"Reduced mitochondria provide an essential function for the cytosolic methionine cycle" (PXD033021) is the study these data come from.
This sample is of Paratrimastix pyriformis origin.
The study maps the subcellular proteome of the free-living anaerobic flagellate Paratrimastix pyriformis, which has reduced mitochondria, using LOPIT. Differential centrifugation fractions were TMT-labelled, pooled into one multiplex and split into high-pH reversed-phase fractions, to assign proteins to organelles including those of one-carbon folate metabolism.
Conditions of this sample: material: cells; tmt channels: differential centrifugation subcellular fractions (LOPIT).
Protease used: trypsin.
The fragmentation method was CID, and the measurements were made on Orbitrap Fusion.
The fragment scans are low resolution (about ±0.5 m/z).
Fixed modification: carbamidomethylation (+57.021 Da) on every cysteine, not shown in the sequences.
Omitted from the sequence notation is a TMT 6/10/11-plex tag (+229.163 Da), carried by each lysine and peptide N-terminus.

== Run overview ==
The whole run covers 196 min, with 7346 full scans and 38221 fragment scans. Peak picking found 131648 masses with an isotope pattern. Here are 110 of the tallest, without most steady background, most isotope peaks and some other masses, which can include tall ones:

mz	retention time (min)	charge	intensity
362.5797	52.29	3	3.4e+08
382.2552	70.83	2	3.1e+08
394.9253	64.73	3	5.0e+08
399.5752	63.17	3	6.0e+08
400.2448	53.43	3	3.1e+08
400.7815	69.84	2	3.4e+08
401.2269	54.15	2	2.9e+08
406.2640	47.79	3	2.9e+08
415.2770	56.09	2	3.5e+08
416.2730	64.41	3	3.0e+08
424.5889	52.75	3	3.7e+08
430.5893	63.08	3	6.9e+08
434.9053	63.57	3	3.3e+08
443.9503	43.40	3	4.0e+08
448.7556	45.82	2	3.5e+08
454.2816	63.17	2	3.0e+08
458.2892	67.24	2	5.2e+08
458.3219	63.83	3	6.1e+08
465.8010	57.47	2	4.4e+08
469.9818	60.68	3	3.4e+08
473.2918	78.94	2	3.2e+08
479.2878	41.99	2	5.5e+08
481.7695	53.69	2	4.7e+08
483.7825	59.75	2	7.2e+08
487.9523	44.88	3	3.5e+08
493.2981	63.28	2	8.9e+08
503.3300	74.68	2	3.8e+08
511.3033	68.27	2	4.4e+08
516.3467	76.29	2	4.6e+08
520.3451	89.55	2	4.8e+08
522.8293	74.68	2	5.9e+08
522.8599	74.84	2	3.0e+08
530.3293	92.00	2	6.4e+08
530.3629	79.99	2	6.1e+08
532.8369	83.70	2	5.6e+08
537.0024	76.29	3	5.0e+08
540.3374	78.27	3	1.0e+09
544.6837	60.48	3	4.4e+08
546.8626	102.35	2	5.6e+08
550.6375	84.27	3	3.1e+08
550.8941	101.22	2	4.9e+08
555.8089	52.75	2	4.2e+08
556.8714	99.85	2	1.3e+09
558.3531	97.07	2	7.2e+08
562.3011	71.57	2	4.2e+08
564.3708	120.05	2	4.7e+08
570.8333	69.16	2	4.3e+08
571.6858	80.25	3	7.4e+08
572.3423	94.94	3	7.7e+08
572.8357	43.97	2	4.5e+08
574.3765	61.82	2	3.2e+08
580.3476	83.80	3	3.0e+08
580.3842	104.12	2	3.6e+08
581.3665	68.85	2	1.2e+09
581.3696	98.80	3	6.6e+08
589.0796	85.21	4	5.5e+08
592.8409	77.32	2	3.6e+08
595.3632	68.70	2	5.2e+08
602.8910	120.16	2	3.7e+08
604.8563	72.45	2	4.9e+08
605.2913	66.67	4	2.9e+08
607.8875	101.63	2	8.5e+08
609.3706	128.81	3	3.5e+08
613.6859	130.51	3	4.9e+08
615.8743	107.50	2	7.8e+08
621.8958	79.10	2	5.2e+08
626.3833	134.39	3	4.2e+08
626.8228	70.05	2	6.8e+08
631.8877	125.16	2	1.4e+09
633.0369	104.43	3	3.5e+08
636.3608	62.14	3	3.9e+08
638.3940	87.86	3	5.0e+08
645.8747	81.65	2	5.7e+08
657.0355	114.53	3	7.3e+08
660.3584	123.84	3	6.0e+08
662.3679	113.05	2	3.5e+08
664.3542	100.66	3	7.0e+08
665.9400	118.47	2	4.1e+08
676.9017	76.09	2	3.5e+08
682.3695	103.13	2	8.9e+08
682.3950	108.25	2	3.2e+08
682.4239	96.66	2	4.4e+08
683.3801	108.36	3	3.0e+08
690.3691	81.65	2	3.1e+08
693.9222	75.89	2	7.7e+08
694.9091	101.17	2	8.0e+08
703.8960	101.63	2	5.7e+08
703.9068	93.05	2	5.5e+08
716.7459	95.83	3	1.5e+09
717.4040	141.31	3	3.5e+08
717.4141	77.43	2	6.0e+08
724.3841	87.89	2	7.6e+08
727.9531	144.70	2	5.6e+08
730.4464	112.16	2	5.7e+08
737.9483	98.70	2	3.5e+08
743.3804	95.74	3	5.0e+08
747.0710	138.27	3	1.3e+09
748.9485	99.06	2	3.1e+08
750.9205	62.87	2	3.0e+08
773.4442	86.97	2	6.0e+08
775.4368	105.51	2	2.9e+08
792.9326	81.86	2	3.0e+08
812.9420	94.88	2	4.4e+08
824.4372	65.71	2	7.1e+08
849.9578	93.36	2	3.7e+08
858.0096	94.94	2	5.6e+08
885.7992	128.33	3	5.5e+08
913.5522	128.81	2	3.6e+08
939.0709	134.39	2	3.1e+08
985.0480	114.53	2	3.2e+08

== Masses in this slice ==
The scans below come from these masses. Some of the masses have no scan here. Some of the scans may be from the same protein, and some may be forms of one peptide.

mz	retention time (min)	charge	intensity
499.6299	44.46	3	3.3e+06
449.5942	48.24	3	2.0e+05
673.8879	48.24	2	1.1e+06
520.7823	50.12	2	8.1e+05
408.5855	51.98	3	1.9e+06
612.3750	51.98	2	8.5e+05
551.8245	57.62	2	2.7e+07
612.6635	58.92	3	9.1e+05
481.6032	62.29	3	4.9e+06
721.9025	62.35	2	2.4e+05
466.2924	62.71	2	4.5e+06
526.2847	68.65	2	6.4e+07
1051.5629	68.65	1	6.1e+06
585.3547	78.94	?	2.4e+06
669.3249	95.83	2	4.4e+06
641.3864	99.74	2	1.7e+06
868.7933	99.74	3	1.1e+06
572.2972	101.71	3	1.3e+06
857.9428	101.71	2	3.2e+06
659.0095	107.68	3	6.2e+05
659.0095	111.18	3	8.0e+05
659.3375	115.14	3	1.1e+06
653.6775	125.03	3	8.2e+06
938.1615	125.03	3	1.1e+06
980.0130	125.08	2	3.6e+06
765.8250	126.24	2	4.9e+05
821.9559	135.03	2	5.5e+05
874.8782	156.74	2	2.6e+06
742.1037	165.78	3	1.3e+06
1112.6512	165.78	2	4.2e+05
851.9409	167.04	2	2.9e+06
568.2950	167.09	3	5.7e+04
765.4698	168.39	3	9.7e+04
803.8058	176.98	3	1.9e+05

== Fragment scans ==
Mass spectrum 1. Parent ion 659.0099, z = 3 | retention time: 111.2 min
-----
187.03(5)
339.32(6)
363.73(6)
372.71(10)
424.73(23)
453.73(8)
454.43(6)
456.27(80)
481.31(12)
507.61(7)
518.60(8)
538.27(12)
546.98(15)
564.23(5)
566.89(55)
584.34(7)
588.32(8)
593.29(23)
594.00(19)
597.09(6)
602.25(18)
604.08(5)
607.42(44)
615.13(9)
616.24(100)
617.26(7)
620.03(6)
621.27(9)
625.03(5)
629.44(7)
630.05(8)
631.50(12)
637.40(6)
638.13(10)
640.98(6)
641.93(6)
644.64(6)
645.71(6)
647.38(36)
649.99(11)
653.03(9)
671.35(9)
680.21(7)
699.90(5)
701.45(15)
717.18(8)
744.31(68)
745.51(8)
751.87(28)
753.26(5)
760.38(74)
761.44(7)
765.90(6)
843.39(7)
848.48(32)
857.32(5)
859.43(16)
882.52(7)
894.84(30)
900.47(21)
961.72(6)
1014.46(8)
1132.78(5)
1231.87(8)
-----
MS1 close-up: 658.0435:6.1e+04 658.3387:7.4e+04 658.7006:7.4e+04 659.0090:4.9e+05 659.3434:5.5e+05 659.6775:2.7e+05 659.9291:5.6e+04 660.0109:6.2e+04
Assignment: MLNIM(+15.99)LNGVQCPPSR [0.90]; alternatively M(+15.99)LNIMLNGVQCPPSR [0.05]
What each peak is (top candidate): 372.71 is y6²⁺, 424.73 is b5²⁺, 456.27 is y4, 481.31 is b6²⁺, 538.27 is b7²⁺, 564.23 is y10²⁺, 566.89 is b8²⁺, 588.32 is b3, 607.42 is b9-H2O²⁺, 616.24 is y5, 617.26 is y5+i, 638.13 is y11²⁺, 653.03 is parent-H2O³⁺, 671.35 is b10-H2O²⁺, 701.45 is b4, 744.31 is y6, 745.51 is y6+i, 760.38 is b11²⁺, 843.39 is y7, 848.48 is b5, 882.52 is y8-H2O, 900.47 is y8, 1014.46 is y9

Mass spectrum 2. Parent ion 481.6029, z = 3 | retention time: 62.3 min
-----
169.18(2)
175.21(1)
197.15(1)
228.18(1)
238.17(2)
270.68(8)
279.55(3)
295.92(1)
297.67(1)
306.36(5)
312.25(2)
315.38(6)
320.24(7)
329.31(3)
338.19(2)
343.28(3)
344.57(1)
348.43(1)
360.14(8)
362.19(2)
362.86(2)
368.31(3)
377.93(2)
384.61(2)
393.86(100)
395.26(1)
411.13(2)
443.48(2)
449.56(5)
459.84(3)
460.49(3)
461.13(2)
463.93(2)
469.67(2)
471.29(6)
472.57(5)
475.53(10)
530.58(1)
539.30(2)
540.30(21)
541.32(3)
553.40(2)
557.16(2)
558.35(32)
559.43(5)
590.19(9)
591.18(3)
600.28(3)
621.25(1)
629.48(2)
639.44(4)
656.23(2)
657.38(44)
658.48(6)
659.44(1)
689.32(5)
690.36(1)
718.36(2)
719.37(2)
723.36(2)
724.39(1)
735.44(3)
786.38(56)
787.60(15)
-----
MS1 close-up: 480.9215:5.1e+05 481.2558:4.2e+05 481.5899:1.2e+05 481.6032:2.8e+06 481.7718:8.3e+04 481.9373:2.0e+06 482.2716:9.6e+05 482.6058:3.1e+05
Assignment: IQSVPVDHYR [0.99]
What each peak is: 338.19 is y2, 343.28 is b1, 393.86 is y6²⁺, 471.29 is b2, 540.30 is b3-H2O, 558.35 is b3, 559.43 is b3+i, 590.19 is y4, 591.18 is y4+i, 639.44 is b4-H2O, 657.38 is b4, 658.48 is b4+i, 689.32 is y5, 690.36 is y5+i, 786.38 is y6

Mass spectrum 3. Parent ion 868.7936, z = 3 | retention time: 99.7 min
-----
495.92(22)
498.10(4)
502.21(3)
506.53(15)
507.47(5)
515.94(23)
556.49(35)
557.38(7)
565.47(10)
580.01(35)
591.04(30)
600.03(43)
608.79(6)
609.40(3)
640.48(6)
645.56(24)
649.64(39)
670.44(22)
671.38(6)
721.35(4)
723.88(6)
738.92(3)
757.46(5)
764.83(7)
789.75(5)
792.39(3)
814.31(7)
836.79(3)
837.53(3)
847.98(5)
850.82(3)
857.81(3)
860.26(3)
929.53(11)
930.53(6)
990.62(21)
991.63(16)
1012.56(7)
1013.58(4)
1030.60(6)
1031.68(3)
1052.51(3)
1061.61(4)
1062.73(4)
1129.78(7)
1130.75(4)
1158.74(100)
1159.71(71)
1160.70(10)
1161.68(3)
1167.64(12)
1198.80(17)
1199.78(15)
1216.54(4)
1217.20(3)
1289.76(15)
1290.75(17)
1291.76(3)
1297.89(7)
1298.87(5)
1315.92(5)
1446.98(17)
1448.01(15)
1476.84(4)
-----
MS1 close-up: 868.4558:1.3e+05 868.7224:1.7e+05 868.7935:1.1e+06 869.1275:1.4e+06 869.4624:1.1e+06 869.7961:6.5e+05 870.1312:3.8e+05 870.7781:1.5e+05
Assignment: VEVISGDTVSVMPAPTATNPHPR [0.99]
What each peak is: 495.92 is y9²⁺, 506.53 is y4, 507.47 is y4+i, 515.94 is b8²⁺, 565.47 is b9²⁺, 580.01 is y11²⁺, 645.56 is y12²⁺, 649.64 is b11-H2O²⁺, 670.44 is b4, 671.38 is b4+i, 721.35 is y6, 757.46 is b5, 792.39 is y7, 929.53 is b7, 930.53 is b7+i, 990.62 is y9, 991.63 is y9+i, 1012.56 is b8-H2O, 1013.58 is b8-H2O+i, 1030.60 is b8, 1031.68 is b8+i, 1061.61 is y10, 1129.78 is b9, 1130.75 is b9+i, 1158.74 is y11, 1159.71 is y11+i, 1198.80 is b10-H2O, 1199.78 is b10-H2O+i, 1289.76 is y12, 1297.89 is b11-H2O, 1298.87 is b11-H2O+i, 1315.92 is b11, 1446.98 is b12, 1448.01 is b12+i

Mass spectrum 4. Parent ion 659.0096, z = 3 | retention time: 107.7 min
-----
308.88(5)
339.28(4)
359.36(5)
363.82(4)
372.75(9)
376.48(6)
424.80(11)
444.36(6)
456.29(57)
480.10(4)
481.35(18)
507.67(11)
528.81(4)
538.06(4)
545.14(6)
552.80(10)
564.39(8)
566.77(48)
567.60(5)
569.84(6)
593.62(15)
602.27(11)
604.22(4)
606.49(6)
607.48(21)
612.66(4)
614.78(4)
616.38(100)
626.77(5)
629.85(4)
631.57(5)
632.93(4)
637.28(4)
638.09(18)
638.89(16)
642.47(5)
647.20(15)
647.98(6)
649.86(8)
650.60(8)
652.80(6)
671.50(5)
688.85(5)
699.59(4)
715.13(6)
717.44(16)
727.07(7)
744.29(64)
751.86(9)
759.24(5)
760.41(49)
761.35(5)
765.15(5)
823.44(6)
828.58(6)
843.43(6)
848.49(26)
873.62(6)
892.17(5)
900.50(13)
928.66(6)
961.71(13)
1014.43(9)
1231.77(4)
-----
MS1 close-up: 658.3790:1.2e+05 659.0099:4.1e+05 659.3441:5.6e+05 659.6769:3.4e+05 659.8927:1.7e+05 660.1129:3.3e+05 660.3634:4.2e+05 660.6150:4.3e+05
The same precursor as scan 1, but 4 min earlier. A modification may sit on another residue here, which would move the fragments between the two sites. Shared peaks include that scan's b11²⁺, y4, y6, y6²⁺, y7, y8, y9 and y10²⁺.
Assignment: M(+15.99)LNIMLNGVQCPPSR [0.98]
What each peak is: 372.75 is y6²⁺, 424.80 is b5²⁺, 456.29 is y4, 481.35 is b6²⁺, 507.67 is y9²⁺, 564.39 is y10²⁺, 566.77 is b8²⁺, 607.48 is b9-H2O²⁺, 616.38 is y5 or b9²⁺, 629.85 is y11²⁺, 717.44 is b4, 744.29 is y6, 751.86 is b11-H2O²⁺ or b11-NH3²⁺, 760.41 is b11²⁺, 843.43 is y7, 848.49 is b5, 900.50 is y8, 961.71 is b6, 1014.43 is y9, 1231.77 is b9

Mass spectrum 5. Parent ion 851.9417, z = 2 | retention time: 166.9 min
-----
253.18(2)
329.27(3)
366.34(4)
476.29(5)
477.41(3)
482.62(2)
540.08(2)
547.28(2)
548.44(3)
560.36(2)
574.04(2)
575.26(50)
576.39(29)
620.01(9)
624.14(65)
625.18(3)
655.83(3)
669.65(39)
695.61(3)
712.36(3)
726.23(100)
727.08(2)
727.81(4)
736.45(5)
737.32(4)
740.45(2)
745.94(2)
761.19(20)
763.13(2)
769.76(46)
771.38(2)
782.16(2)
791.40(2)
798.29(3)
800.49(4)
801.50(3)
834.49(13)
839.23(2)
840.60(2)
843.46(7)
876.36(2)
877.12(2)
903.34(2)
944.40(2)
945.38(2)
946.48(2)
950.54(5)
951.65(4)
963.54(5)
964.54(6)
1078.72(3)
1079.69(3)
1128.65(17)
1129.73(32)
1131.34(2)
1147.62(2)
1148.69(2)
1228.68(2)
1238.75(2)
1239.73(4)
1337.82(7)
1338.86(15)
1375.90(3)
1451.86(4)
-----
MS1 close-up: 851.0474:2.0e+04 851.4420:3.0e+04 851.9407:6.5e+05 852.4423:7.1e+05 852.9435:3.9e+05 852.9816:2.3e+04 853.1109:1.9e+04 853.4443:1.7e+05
Assignment: VFVPQYDCVISF [0.99]
What each peak is: 253.18 is y2, 329.27 is b1, 366.34 is y3, 476.29 is b2, 575.26 is b3, 740.45 is y6, 800.49 is b5, 801.50 is b5+i, 946.48 is b6-NH3, 963.54 is b6, 1078.72 is b7, 1128.65 is y9, 1337.82 is b9

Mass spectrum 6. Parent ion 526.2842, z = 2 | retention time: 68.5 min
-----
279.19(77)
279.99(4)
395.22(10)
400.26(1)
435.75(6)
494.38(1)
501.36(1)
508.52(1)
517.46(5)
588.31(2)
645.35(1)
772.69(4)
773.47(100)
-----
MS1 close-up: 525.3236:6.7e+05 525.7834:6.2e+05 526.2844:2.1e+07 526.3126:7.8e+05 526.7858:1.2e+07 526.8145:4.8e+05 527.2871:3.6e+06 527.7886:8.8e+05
Assignment: AVTSGQPY [0.99]
What each peak is: 279.19 is y2, 400.26 is b2, 501.36 is b3, 517.46 is parent-H2O²⁺, 588.31 is b4, 645.35 is b5, 773.47 is b6

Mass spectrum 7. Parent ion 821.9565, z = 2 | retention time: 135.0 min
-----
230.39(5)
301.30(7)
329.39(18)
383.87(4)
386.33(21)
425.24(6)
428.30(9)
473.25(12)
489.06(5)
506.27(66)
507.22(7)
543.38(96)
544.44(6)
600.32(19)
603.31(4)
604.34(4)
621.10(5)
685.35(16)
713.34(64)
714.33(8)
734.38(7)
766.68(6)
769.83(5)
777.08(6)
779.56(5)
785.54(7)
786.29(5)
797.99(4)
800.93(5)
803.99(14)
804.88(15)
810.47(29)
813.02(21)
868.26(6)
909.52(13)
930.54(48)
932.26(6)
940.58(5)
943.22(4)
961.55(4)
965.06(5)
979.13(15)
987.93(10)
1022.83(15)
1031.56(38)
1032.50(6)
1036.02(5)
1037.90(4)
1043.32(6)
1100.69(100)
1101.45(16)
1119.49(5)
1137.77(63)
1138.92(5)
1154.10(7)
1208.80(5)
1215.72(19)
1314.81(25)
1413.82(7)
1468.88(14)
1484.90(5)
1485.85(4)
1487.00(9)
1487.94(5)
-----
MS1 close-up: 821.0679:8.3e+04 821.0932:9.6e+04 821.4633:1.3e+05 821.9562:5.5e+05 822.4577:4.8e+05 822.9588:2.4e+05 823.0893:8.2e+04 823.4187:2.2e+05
Assignment: VVDGLPVLDAMER [0.99]
What each peak is: 301.30 is a1, 329.39 is b1, 428.30 is b2, 506.27 is y4, 507.22 is y4+i, 543.38 is b3, 544.44 is b3+i, 600.32 is b4, 603.31 is y5-H2O, 604.34 is y5-NH3, 685.35 is a5, 713.34 is b5, 714.33 is b5+i, 734.38 is y6, 810.47 is b6, 813.02 is parent-H2O²⁺, 909.52 is b7, 930.54 is y8, 1022.83 is b8, 1100.69 is y10, 1137.77 is b9, 1138.92 is b9+i, 1208.80 is b10, 1215.72 is y11, 1314.81 is y12, 1468.88 is b12

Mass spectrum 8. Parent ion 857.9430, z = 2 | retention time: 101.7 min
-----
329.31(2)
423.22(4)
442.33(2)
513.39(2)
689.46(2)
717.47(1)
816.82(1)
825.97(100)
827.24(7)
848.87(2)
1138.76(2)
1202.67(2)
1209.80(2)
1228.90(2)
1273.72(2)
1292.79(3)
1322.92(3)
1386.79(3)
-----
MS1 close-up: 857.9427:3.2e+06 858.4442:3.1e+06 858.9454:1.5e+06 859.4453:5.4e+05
Assignment: VIAGFM(+15.99)AQGGDFTR [0.90]
What each peak is: 329.31 is b1, 423.22 is y3, 442.33 is b2, 513.39 is b3, 717.47 is b5, 848.87 is parent-H2O²⁺, 1202.67 is y11, 1273.72 is y12, 1292.79 is b11, 1386.79 is y13

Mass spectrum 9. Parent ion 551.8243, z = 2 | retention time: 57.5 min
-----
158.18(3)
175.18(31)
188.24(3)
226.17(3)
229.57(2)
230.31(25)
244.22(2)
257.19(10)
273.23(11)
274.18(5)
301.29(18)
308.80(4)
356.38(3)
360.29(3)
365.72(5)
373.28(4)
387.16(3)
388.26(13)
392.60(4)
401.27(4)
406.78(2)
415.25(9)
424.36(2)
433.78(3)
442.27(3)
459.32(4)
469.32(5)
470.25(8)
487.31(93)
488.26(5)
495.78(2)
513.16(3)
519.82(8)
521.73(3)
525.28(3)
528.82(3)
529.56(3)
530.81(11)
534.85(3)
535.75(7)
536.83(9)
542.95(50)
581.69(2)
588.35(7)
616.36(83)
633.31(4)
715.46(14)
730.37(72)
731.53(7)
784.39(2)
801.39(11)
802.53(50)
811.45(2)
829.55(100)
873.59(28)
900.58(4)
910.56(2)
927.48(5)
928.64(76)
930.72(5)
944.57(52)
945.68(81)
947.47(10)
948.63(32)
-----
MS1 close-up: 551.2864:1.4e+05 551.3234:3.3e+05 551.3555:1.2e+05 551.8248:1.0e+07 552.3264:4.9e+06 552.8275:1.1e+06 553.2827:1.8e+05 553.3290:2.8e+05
Assignment: ASVENVVR [0.99]
What each peak is: 158.18 is y1-NH3, 175.18 is y1, 244.22 is y4²⁺, 257.19 is y2-NH3, 273.23 is a1, 274.18 is y2, 301.29 is b1, 360.29 is a2, 373.28 is y3, 388.26 is b2, 459.32 is a3, 470.25 is y4-NH3 or b3-NH3, 487.31 is y4 or b3, 542.95 is parent-H2O²⁺, 588.35 is a4, 616.36 is y5, 715.46 is y6, 730.37 is b5, 731.53 is b5+i, 784.39 is y7-H2O, 802.53 is y7, 811.45 is b6-H2O, 829.55 is b6, 900.58 is a7, 910.56 is b7-H2O, 928.64 is b7

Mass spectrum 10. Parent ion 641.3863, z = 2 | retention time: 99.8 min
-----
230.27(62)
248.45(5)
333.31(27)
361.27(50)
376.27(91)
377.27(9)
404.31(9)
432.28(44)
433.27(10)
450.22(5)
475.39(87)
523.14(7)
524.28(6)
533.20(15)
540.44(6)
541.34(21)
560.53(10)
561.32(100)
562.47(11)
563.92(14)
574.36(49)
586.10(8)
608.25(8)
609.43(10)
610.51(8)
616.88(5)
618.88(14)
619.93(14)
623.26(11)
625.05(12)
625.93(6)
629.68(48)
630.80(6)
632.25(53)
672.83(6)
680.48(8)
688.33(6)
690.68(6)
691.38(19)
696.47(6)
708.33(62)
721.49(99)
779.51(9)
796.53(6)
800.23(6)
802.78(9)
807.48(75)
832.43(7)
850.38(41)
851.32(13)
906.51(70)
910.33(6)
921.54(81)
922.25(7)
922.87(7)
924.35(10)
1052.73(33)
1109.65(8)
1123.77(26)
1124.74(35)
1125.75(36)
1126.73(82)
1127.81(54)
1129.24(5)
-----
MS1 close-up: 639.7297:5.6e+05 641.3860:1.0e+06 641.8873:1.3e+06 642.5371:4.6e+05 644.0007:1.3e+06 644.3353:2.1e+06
Assignment: MAEFVVK [0.99]
What each peak is: 333.31 is a1, 361.27 is b1 or y4²⁺, 376.27 is y1, 377.27 is y1+i, 404.31 is a2, 432.28 is b2, 433.27 is b2+i, 475.39 is y2, 533.20 is a3, 561.32 is b3, 562.47 is b3+i, 574.36 is y3, 632.25 is parent-H2O²⁺, 708.33 is b4, 721.49 is y4, 807.48 is b5, 832.43 is y5-H2O, 850.38 is y5, 851.32 is y5+i, 906.51 is b6, 921.54 is y6

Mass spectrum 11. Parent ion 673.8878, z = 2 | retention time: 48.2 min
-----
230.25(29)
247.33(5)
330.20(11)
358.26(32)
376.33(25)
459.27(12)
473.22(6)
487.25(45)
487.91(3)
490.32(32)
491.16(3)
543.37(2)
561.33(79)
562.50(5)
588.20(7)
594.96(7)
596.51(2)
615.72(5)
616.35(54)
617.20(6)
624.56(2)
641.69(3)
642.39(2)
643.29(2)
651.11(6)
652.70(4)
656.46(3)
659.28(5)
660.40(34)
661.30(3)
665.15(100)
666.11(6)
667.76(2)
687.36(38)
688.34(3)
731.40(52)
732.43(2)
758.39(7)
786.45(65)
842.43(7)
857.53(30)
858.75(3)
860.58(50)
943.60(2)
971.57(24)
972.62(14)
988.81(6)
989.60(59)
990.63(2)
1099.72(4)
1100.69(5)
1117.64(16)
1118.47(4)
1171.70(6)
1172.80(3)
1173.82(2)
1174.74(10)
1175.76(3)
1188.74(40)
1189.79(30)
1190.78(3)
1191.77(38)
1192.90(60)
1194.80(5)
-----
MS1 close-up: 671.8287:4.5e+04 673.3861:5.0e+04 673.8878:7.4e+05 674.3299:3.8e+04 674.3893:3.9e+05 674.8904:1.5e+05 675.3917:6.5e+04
Assignment: QEEAVANK [0.99]
What each peak is: 330.20 is a1, 358.26 is b1, 376.33 is y1, 459.27 is a2, 473.22 is y2-NH3, 487.25 is b2, 490.32 is y2, 491.16 is y2+i, 543.37 is y3-H2O, 561.33 is y3, 562.50 is y3+i, 616.35 is b3, 617.20 is b3+i, 660.40 is y4, 661.30 is y4+i, 665.15 is parent-H2O²⁺, 687.36 is b4, 688.34 is b4+i, 731.40 is y5, 732.43 is y5+i, 786.45 is b5, 842.43 is y6-H2O, 857.53 is b6, 860.58 is y6, 943.60 is a7, 971.57 is b7, 972.62 is b7+i, 989.60 is y7, 990.63 is y7+i

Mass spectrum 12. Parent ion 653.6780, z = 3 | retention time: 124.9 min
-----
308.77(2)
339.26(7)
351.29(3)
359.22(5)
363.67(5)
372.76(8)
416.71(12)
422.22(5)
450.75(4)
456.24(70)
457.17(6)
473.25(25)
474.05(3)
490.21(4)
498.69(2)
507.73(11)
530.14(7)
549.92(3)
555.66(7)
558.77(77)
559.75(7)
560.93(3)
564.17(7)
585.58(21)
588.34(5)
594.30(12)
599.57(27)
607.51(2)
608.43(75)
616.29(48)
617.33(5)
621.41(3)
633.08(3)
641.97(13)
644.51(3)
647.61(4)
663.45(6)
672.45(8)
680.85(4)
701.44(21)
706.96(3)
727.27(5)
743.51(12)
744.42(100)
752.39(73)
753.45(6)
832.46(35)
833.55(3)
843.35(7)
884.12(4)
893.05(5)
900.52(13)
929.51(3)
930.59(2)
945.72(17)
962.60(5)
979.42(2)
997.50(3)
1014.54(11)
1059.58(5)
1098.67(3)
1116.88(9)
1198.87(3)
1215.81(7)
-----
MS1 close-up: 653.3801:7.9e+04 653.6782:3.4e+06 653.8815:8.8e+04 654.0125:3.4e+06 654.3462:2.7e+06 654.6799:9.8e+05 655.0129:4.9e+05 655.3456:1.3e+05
Compared with scan 4, the neutral mass is about 15.99 Da lighter. Recurring here: scan 4's y4, y6, y6²⁺, y8, y9 and y9²⁺. Shifted by that mass, divided by the ion's charge: that scan's b4 to 701.44, b5 to 832.46, b5²⁺ to 416.71, b6 to 945.72, b6²⁺ to 473.25.
Assignment: MLNIMLNGVQCPPSR [0.99]
What each peak is: 308.77 is y5²⁺, 359.22 is y3, 372.76 is y6²⁺, 416.71 is b5²⁺, 422.22 is y7²⁺, 450.75 is y8²⁺, 456.24 is y4, 457.17 is y4+i, 473.25 is b6²⁺, 507.73 is y9²⁺, 558.77 is b8²⁺, 588.34 is b3, 599.57 is b9-H2O²⁺, 608.43 is b9²⁺, 616.29 is y5, 617.33 is y5+i, 663.45 is b10-H2O²⁺, 672.45 is b10²⁺, 701.44 is b4, 743.51 is y13²⁺ or b11-H2O²⁺, 744.42 is y6, 752.39 is b11²⁺, 832.46 is b5, 833.55 is b5+i, 893.05 is b14²⁺, 900.52 is y8, 945.72 is b6, 997.50 is y9-NH3, 1014.54 is y9, 1059.58 is b7, 1098.67 is b8-H2O, 1215.81 is b9

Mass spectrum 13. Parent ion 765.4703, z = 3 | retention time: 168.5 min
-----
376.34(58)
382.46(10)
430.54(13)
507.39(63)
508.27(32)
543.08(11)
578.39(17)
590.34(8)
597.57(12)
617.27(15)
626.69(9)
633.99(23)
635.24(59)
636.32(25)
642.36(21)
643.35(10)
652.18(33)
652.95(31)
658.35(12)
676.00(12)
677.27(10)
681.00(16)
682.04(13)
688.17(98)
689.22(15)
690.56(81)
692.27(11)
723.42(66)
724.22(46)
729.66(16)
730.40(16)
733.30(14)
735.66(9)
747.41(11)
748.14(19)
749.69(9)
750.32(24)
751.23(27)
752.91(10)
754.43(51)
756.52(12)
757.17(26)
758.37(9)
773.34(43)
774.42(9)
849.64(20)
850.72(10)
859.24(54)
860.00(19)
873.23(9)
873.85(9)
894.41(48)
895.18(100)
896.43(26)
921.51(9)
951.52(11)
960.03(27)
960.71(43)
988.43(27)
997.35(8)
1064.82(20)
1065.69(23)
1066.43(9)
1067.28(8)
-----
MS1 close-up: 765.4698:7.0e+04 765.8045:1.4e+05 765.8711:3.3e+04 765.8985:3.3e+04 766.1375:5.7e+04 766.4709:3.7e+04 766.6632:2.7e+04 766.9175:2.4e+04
Assignment: LLSVPLVLPAAAAVDGAMK [0.90]
What each peak is: 376.34 is y1, 507.39 is y2, 578.39 is y3, 617.27 is y4-H2O or b10²⁺, 635.24 is y4, 636.32 is y4+i, 642.36 is b4, 643.35 is b4+i, 652.18 is b11²⁺, 688.17 is b12²⁺, 723.42 is b13²⁺, 750.32 is y5, 773.34 is b14²⁺, 849.64 is y6, 850.72 is y6+i, 859.24 is b16²⁺, 894.41 is b17²⁺, 960.03 is b18²⁺, 1064.82 is b8

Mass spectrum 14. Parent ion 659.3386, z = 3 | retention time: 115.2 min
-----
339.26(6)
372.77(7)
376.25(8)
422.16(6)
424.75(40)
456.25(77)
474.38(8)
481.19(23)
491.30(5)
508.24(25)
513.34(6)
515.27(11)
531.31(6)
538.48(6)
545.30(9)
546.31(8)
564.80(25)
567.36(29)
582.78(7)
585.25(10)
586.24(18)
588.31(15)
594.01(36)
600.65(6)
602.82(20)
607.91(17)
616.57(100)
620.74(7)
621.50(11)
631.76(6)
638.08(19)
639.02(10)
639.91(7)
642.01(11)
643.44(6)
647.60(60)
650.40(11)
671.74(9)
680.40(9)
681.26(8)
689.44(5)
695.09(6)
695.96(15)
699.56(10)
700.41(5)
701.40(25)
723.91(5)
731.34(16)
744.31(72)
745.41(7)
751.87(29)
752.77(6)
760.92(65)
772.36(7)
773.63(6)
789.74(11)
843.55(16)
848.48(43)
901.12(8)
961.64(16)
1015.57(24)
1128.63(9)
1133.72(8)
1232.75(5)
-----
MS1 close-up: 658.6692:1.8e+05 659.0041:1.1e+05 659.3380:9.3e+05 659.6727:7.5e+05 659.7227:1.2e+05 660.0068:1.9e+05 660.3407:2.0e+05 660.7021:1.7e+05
Against scan 1, this peptide measures about 0.99 Da heavier. The peaks in common include scan 1's b4, b5, b5²⁺, b8²⁺, y4, y6, y6²⁺ and y7.
Assignment: MLNIM(+15.99)LN(+0.98)GVQCPPSR [0.85]; alternatively anything else [0.15]
What each peak is: 372.77 is y6²⁺, 422.16 is y7²⁺, 424.75 is b5²⁺, 456.25 is y4, 474.38 is b2, 508.24 is y9²⁺, 564.80 is y10²⁺, 567.36 is b8²⁺, 588.31 is b3, 607.91 is b9-H2O²⁺, 616.57 is y5 or b9²⁺, 695.09 is y12²⁺, 701.40 is b4, 744.31 is y6, 745.41 is y6+i, 751.87 is y13²⁺ or b11-H2O²⁺, 760.92 is b11²⁺, 843.55 is y7, 848.48 is b5, 961.64 is b6, 1015.57 is y9, 1128.63 is y10, 1133.72 is b8, 1232.75 is b9

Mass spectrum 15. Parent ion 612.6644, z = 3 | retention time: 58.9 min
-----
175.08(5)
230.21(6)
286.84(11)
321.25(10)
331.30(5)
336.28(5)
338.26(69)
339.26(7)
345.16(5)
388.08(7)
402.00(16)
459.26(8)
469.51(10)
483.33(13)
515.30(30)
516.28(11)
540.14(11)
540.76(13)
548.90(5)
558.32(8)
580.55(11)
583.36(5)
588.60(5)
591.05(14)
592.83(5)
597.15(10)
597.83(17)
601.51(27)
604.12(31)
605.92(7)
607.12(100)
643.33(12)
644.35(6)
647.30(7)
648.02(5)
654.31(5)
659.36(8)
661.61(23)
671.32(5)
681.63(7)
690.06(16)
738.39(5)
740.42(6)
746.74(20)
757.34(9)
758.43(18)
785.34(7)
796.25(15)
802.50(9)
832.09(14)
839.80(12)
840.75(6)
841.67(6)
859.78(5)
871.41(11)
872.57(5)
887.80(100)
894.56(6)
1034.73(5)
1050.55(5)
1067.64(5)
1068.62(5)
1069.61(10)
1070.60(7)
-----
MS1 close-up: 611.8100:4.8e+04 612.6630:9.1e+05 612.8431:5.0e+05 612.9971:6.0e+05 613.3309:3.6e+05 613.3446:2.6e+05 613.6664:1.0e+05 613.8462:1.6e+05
Assignment: RGEVMYNNQGLVAR [0.99]
What each peak is: 175.08 is y1, 286.84 is b3²⁺, 336.28 is b4²⁺, 345.16 is y3, 402.00 is b5²⁺, 483.33 is b6²⁺, 515.30 is y5, 516.28 is y5+i, 540.76 is b7²⁺, 583.36 is y10²⁺, 597.15 is b8²⁺, 643.33 is y6, 644.35 is y6+i, 654.31 is b4-NH3, 661.61 is b9²⁺, 671.32 is b4, 690.06 is b10²⁺, 746.74 is b11²⁺, 757.34 is y7, 785.34 is b5-NH3, 796.25 is b12²⁺, 802.50 is b5, 871.41 is y8, 872.57 is y8+i

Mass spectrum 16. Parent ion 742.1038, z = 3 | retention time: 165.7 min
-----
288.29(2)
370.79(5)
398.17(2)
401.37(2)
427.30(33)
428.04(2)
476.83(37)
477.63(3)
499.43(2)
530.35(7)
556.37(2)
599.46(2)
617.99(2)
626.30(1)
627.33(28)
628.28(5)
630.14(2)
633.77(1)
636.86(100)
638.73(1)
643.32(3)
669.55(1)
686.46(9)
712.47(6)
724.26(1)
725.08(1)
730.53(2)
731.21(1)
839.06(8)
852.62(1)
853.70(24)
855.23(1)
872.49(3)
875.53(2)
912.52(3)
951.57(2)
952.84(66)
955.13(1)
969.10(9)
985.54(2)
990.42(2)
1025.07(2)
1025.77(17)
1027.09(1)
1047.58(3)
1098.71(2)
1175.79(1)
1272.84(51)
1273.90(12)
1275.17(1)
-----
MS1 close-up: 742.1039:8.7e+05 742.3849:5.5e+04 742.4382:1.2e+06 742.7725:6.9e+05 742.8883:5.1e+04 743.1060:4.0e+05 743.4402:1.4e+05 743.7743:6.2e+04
Assignment: GVLGAILVPQGDMTLELIR [0.99]
What each peak is: 288.29 is y2, 370.79 is b6²⁺, 401.37 is y3, 427.30 is b7²⁺, 476.83 is b8²⁺, 530.35 is y4, 556.37 is b4, 617.99 is b11²⁺, 627.33 is b5, 628.28 is b5+i, 636.86 is y11²⁺, 643.32 is y5, 686.46 is y12²⁺, 712.47 is a6, 839.06 is b15-H2O²⁺, 853.70 is b7, 912.52 is b16²⁺, 952.84 is b8, 969.10 is b17²⁺, 990.42 is y8, 1025.77 is b18²⁺, 1047.58 is y9, 1272.84 is y11, 1273.90 is y11+i

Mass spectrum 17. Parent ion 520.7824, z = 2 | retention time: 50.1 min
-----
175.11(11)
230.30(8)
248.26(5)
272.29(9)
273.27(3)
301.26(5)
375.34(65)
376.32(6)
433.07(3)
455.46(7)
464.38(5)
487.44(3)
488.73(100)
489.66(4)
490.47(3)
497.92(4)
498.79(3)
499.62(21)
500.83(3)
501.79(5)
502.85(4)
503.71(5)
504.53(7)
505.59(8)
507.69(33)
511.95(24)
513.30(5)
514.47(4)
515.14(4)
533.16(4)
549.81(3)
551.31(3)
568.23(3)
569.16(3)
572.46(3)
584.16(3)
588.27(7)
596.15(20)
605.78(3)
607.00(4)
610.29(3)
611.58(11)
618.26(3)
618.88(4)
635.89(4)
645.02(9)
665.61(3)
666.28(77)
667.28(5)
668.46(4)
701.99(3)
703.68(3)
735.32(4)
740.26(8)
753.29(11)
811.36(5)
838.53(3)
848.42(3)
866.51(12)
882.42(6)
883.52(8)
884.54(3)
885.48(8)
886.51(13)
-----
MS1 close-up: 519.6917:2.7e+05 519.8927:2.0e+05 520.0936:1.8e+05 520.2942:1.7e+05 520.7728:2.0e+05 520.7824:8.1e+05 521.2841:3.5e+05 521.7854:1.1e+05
Assignment: AYSDSLR [0.80]; alternatively anything else [0.20]
What each peak is: 175.11 is y1, 301.26 is b1, 375.34 is y3, 376.32 is y3+i, 464.38 is b2, 511.95 is parent-H2O²⁺, 551.31 is b3, 666.28 is b4, 667.28 is b4+i, 735.32 is b5-H2O, 740.26 is y6, 753.29 is b5, 848.42 is b6-H2O, 866.51 is b6

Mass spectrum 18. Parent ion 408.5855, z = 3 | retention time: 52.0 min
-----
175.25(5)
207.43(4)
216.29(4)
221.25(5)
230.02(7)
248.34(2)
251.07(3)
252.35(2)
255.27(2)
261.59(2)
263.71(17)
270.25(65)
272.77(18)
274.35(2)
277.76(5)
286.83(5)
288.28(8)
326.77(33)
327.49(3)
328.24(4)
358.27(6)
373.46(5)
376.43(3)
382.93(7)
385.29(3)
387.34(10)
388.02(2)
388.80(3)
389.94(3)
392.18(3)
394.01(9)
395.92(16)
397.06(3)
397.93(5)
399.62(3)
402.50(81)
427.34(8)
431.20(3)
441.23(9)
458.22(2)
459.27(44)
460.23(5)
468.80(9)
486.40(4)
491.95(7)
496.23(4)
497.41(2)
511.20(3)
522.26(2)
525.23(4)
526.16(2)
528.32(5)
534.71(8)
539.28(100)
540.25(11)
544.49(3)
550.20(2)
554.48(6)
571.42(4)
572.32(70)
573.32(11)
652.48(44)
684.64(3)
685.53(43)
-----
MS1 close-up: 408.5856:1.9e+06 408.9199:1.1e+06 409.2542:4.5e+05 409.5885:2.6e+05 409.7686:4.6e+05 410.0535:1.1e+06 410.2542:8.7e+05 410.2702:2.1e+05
Assignment: QTIIHNLR [0.99]
What each peak is: 175.25 is y1, 270.25 is y4²⁺ or y2-H2O, 288.28 is y2, 326.77 is y5²⁺, 358.27 is b1, 385.29 is y3-NH3, 441.23 is b2-H2O, 459.27 is b2, 460.23 is b2+i, 468.80 is b6²⁺, 539.28 is y4, 540.25 is y4+i, 572.32 is b3, 573.32 is b3+i, 652.48 is y5, 685.53 is b4

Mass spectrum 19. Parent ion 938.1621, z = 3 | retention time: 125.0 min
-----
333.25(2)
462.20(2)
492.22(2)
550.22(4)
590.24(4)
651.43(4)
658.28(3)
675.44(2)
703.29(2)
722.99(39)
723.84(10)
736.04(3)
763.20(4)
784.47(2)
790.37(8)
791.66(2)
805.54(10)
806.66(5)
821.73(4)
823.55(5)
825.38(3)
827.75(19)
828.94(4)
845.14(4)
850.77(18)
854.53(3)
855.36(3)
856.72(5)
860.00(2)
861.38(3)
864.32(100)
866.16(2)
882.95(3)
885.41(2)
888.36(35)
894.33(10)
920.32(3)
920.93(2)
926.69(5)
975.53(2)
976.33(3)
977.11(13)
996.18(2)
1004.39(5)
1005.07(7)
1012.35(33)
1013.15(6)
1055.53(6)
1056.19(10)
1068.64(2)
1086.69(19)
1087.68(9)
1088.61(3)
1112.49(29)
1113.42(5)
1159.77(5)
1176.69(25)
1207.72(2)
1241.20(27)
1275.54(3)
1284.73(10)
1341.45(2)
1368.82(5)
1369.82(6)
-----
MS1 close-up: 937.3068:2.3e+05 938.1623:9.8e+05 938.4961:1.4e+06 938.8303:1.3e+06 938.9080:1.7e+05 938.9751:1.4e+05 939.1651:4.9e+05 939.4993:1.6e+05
Assignment: YVSLLPAADERPGQPQASLQESLN [0.99]
What each peak is: 333.25 is y3, 462.20 is y4, 492.22 is b2, 590.24 is y5, 703.29 is y6, 722.99 is b11²⁺, 790.37 is y7, 805.54 is b5, 806.66 is b5+i, 827.75 is y15²⁺, 861.38 is y8, 864.32 is b14²⁺, 1012.35 is b17²⁺, 1068.64 is y10-H2O, 1086.69 is y10, 1087.68 is y10+i, 1112.49 is b19²⁺, 1159.77 is b9, 1368.82 is y13, 1369.82 is y13+i

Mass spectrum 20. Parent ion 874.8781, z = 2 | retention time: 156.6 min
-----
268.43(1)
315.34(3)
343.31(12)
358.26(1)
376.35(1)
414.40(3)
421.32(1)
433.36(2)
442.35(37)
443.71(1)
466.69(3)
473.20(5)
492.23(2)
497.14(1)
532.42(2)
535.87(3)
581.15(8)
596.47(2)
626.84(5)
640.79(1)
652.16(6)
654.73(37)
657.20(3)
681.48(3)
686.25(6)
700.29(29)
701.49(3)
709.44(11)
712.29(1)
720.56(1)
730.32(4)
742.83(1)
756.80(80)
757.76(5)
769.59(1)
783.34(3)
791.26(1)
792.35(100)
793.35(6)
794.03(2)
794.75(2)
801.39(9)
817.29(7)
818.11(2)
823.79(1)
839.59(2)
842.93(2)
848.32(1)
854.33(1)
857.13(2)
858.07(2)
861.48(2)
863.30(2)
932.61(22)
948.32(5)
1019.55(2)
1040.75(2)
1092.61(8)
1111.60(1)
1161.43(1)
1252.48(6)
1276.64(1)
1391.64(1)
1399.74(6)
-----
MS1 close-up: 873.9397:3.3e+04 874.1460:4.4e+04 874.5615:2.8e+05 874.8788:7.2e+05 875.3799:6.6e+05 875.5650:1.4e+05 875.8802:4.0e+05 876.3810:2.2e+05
Assignment: QDPCAMCCFLAF [0.90]
What each peak is: 473.20 is b2, 657.20 is y5, 730.32 is b4, 783.34 is b5-H2O, 801.39 is b5, 817.29 is y6, 818.11 is y6+i, 932.61 is b6, 948.32 is y7, 1092.61 is b7, 1252.48 is b8, 1399.74 is b9

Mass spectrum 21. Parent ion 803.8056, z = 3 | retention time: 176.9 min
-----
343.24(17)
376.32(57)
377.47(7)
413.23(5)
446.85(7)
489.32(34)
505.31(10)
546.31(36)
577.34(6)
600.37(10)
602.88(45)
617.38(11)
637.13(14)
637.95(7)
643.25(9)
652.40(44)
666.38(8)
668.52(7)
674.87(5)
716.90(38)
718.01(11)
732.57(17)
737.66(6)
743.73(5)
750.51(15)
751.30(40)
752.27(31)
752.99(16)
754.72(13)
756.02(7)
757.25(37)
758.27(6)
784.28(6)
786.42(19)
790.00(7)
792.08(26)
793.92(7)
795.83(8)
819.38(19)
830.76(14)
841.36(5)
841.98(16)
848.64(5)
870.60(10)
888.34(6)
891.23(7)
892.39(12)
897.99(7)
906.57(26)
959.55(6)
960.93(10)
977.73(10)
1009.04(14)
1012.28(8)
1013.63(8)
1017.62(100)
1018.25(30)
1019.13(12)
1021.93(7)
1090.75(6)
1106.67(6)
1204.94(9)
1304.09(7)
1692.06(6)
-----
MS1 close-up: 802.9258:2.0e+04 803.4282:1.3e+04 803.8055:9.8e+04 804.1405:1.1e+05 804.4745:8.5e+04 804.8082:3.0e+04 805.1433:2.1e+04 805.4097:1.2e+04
Assignment: LPPELLQAIVEASSDQLK [0.99]
What each peak is: 343.24 is b1, 376.32 is y1, 377.47 is y1+i, 489.32 is y2, 546.31 is b8²⁺, 600.37 is y3-NH3, 602.88 is b9²⁺, 617.38 is y3, 643.25 is b10-H2O²⁺, 652.40 is b10²⁺, 666.38 is b4, 716.90 is b11²⁺, 732.57 is y4, 750.51 is y12-H2O²⁺, 795.83 is b13²⁺, 819.38 is y5, 830.76 is b14-H2O²⁺, 892.39 is b6, 906.57 is y6, 959.55 is y7-H2O, 960.93 is b16²⁺, 977.73 is y7, 1009.04 is b17-H2O²⁺ or b17-NH3²⁺, 1017.62 is b17²⁺, 1106.67 is y8, 1204.94 is b9

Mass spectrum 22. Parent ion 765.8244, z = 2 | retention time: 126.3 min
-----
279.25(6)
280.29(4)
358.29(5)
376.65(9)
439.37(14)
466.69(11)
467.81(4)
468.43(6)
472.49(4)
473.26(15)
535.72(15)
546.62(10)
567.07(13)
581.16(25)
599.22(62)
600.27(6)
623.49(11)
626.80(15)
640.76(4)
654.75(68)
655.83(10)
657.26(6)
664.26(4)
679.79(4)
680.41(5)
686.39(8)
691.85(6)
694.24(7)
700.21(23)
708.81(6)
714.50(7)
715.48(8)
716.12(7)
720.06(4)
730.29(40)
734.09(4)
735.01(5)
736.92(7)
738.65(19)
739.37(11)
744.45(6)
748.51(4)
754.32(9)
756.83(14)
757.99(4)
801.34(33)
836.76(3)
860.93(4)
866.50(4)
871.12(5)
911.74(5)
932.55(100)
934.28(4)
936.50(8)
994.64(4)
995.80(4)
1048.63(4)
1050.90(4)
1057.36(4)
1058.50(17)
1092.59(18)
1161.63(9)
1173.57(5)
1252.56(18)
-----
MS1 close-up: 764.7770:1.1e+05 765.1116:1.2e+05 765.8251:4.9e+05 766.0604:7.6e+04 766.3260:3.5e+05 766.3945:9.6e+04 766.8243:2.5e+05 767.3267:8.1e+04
Against scan 20, the neutral mass is about 218.11 Da lighter. Recurring here: that scan's b2, b6, b7 and b8. Shifted by that mass: that scan's y5 to 439.37 (y3 here), y6 to 599.22 (y4 here).
Assignment: QDPCAMCCFL [0.99]
What each peak is: 279.25 is y2, 358.29 is b1, 439.37 is y3, 473.26 is b2, 581.16 is y4-H2O, 599.22 is y4, 600.27 is y4+i, 730.29 is y5 or b4, 756.83 is parent-H2O²⁺, 801.34 is y6, 932.55 is b6, 1058.50 is y8, 1092.59 is b7, 1173.57 is y9, 1252.56 is b8

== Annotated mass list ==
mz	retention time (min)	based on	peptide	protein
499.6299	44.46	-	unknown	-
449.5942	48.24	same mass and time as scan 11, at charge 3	QEEAVANK	Ribonuclease TUDOR 1 (A0ABQ8UVL2)
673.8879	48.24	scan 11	QEEAVANK	Ribonuclease TUDOR 1 (A0ABQ8UVL2)
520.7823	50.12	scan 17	AYSDSLR (uncertain)	Ribonuclease TUDOR 1 (A0ABQ8UVL2), if the peptide is right
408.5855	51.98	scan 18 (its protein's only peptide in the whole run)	QTIIHNLR	U3 small nucleolar RNA-associated protein 11 (A0ABQ8UAC1) (rests on one peptide)
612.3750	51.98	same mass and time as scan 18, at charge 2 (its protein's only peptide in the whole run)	QTIIHNLR	U3 small nucleolar RNA-associated protein 11 (A0ABQ8UAC1) (rests on one peptide)
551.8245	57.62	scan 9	ASVENVVR	Uncharacterized protein (A0ABQ8UGJ8)
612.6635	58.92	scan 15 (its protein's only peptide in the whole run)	RGEVMYNNQGLVAR	GDP-Man:Man(3)GlcNAc(2)-PP-Dol alpha-1,2-mannosyltransferase (A0ABQ8UI24) (rests on one peptide)
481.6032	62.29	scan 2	IQSVPVDHYR	Uncharacterized protein (A0ABQ8UGJ8)
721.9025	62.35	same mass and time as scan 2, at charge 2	IQSVPVDHYR	Uncharacterized protein (A0ABQ8UGJ8)
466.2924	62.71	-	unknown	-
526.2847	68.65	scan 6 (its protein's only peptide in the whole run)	AVTSGQPY	Stress-associated endoplasmic reticulum protein (A0ABQ8UVM4) (rests on one peptide)
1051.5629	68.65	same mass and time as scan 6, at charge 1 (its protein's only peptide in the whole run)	AVTSGQPY	Stress-associated endoplasmic reticulum protein (A0ABQ8UVM4) (rests on one peptide)
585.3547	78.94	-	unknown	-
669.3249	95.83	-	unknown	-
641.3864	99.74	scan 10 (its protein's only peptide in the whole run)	MAEFVVK	Calcium homeostasis endoplasmic reticulum protein (A0ABQ8USE0) (rests on one peptide)
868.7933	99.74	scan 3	VEVISGDTVSVMPAPTATNPHPR	Ribonuclease TUDOR 1 (A0ABQ8UVL2)
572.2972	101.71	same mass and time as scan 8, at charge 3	VIAGFM(+15.99)AQGGDFTR	Peptidyl-prolyl cis-trans isomerase (A0ABQ8UZP7)
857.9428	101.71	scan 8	VIAGFM(+15.99)AQGGDFTR	Peptidyl-prolyl cis-trans isomerase (A0ABQ8UZP7)
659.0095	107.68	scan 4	M(+15.99)LNIMLNGVQCPPSR	Ribonuclease TUDOR 1 (A0ABQ8UVL2)
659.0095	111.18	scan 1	MLNIM(+15.99)LNGVQCPPSR (site uncertain)	Ribonuclease TUDOR 1 (A0ABQ8UVL2)
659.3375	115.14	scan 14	MLNIM(+15.99)LN(+0.98)GVQCPPSR	Ribonuclease TUDOR 1 (A0ABQ8UVL2)
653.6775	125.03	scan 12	MLNIMLNGVQCPPSR	Ribonuclease TUDOR 1 (A0ABQ8UVL2)
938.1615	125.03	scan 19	YVSLLPAADERPGQPQASLQESLN	Ribonuclease TUDOR 1 (A0ABQ8UVL2)
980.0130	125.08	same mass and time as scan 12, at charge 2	MLNIMLNGVQCPPSR	Ribonuclease TUDOR 1 (A0ABQ8UVL2)
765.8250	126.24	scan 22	QDPCAMCCFL	Ribonuclease TUDOR 1 (A0ABQ8UVL2)
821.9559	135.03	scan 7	VVDGLPVLDAMER	Peptidyl-prolyl cis-trans isomerase (A0ABQ8UZP7)
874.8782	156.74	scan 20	QDPCAMCCFLAF	Ribonuclease TUDOR 1 (A0ABQ8UVL2)
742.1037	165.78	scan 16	GVLGAILVPQGDMTLELIR	Ribonuclease TUDOR 1 (A0ABQ8UVL2)
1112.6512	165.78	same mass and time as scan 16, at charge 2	GVLGAILVPQGDMTLELIR	Ribonuclease TUDOR 1 (A0ABQ8UVL2)
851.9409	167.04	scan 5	VFVPQYDCVISF	Ribonuclease TUDOR 1 (A0ABQ8UVL2)
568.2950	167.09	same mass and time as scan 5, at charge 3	VFVPQYDCVISF	Ribonuclease TUDOR 1 (A0ABQ8UVL2)
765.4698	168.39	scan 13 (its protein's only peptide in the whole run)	LLSVPLVLPAAAAVDGAMK	Anaphase-promoting complex subunit 1 (A0ABQ8UUQ6) (rests on one peptide)
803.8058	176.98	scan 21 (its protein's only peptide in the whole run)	LPPELLQAIVEASSDQLK	F-box domain-containing protein (A0ABQ8U9B8) (rests on one peptide)

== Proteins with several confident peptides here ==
- Scans 1, 3, 4, 5, 11, 12, 14, 16, 19, 20 and 22: 8 peptides of Ribonuclease TUDOR 1 (PAPYR_394, A0ABQ8UVL2). These scans cover residues 193-207, 238-256, 315-337, 519-530, 776-787, 827-850 and 880-887 of its 917 residues. Scan 17 may belong here too.
- Scans 2 and 9: 2 peptides of Uncharacterized protein (PAPYR_5934, A0ABQ8UGJ8). These scans cover residues 34-43 and 59-66 of its 108 residues.
- Scans 7 and 8: 2 peptides of Peptidyl-prolyl cis-trans isomerase (PAPYR_35, A0ABQ8UZP7). These scans cover residues 58-71 and 134-146 of its 167 residues.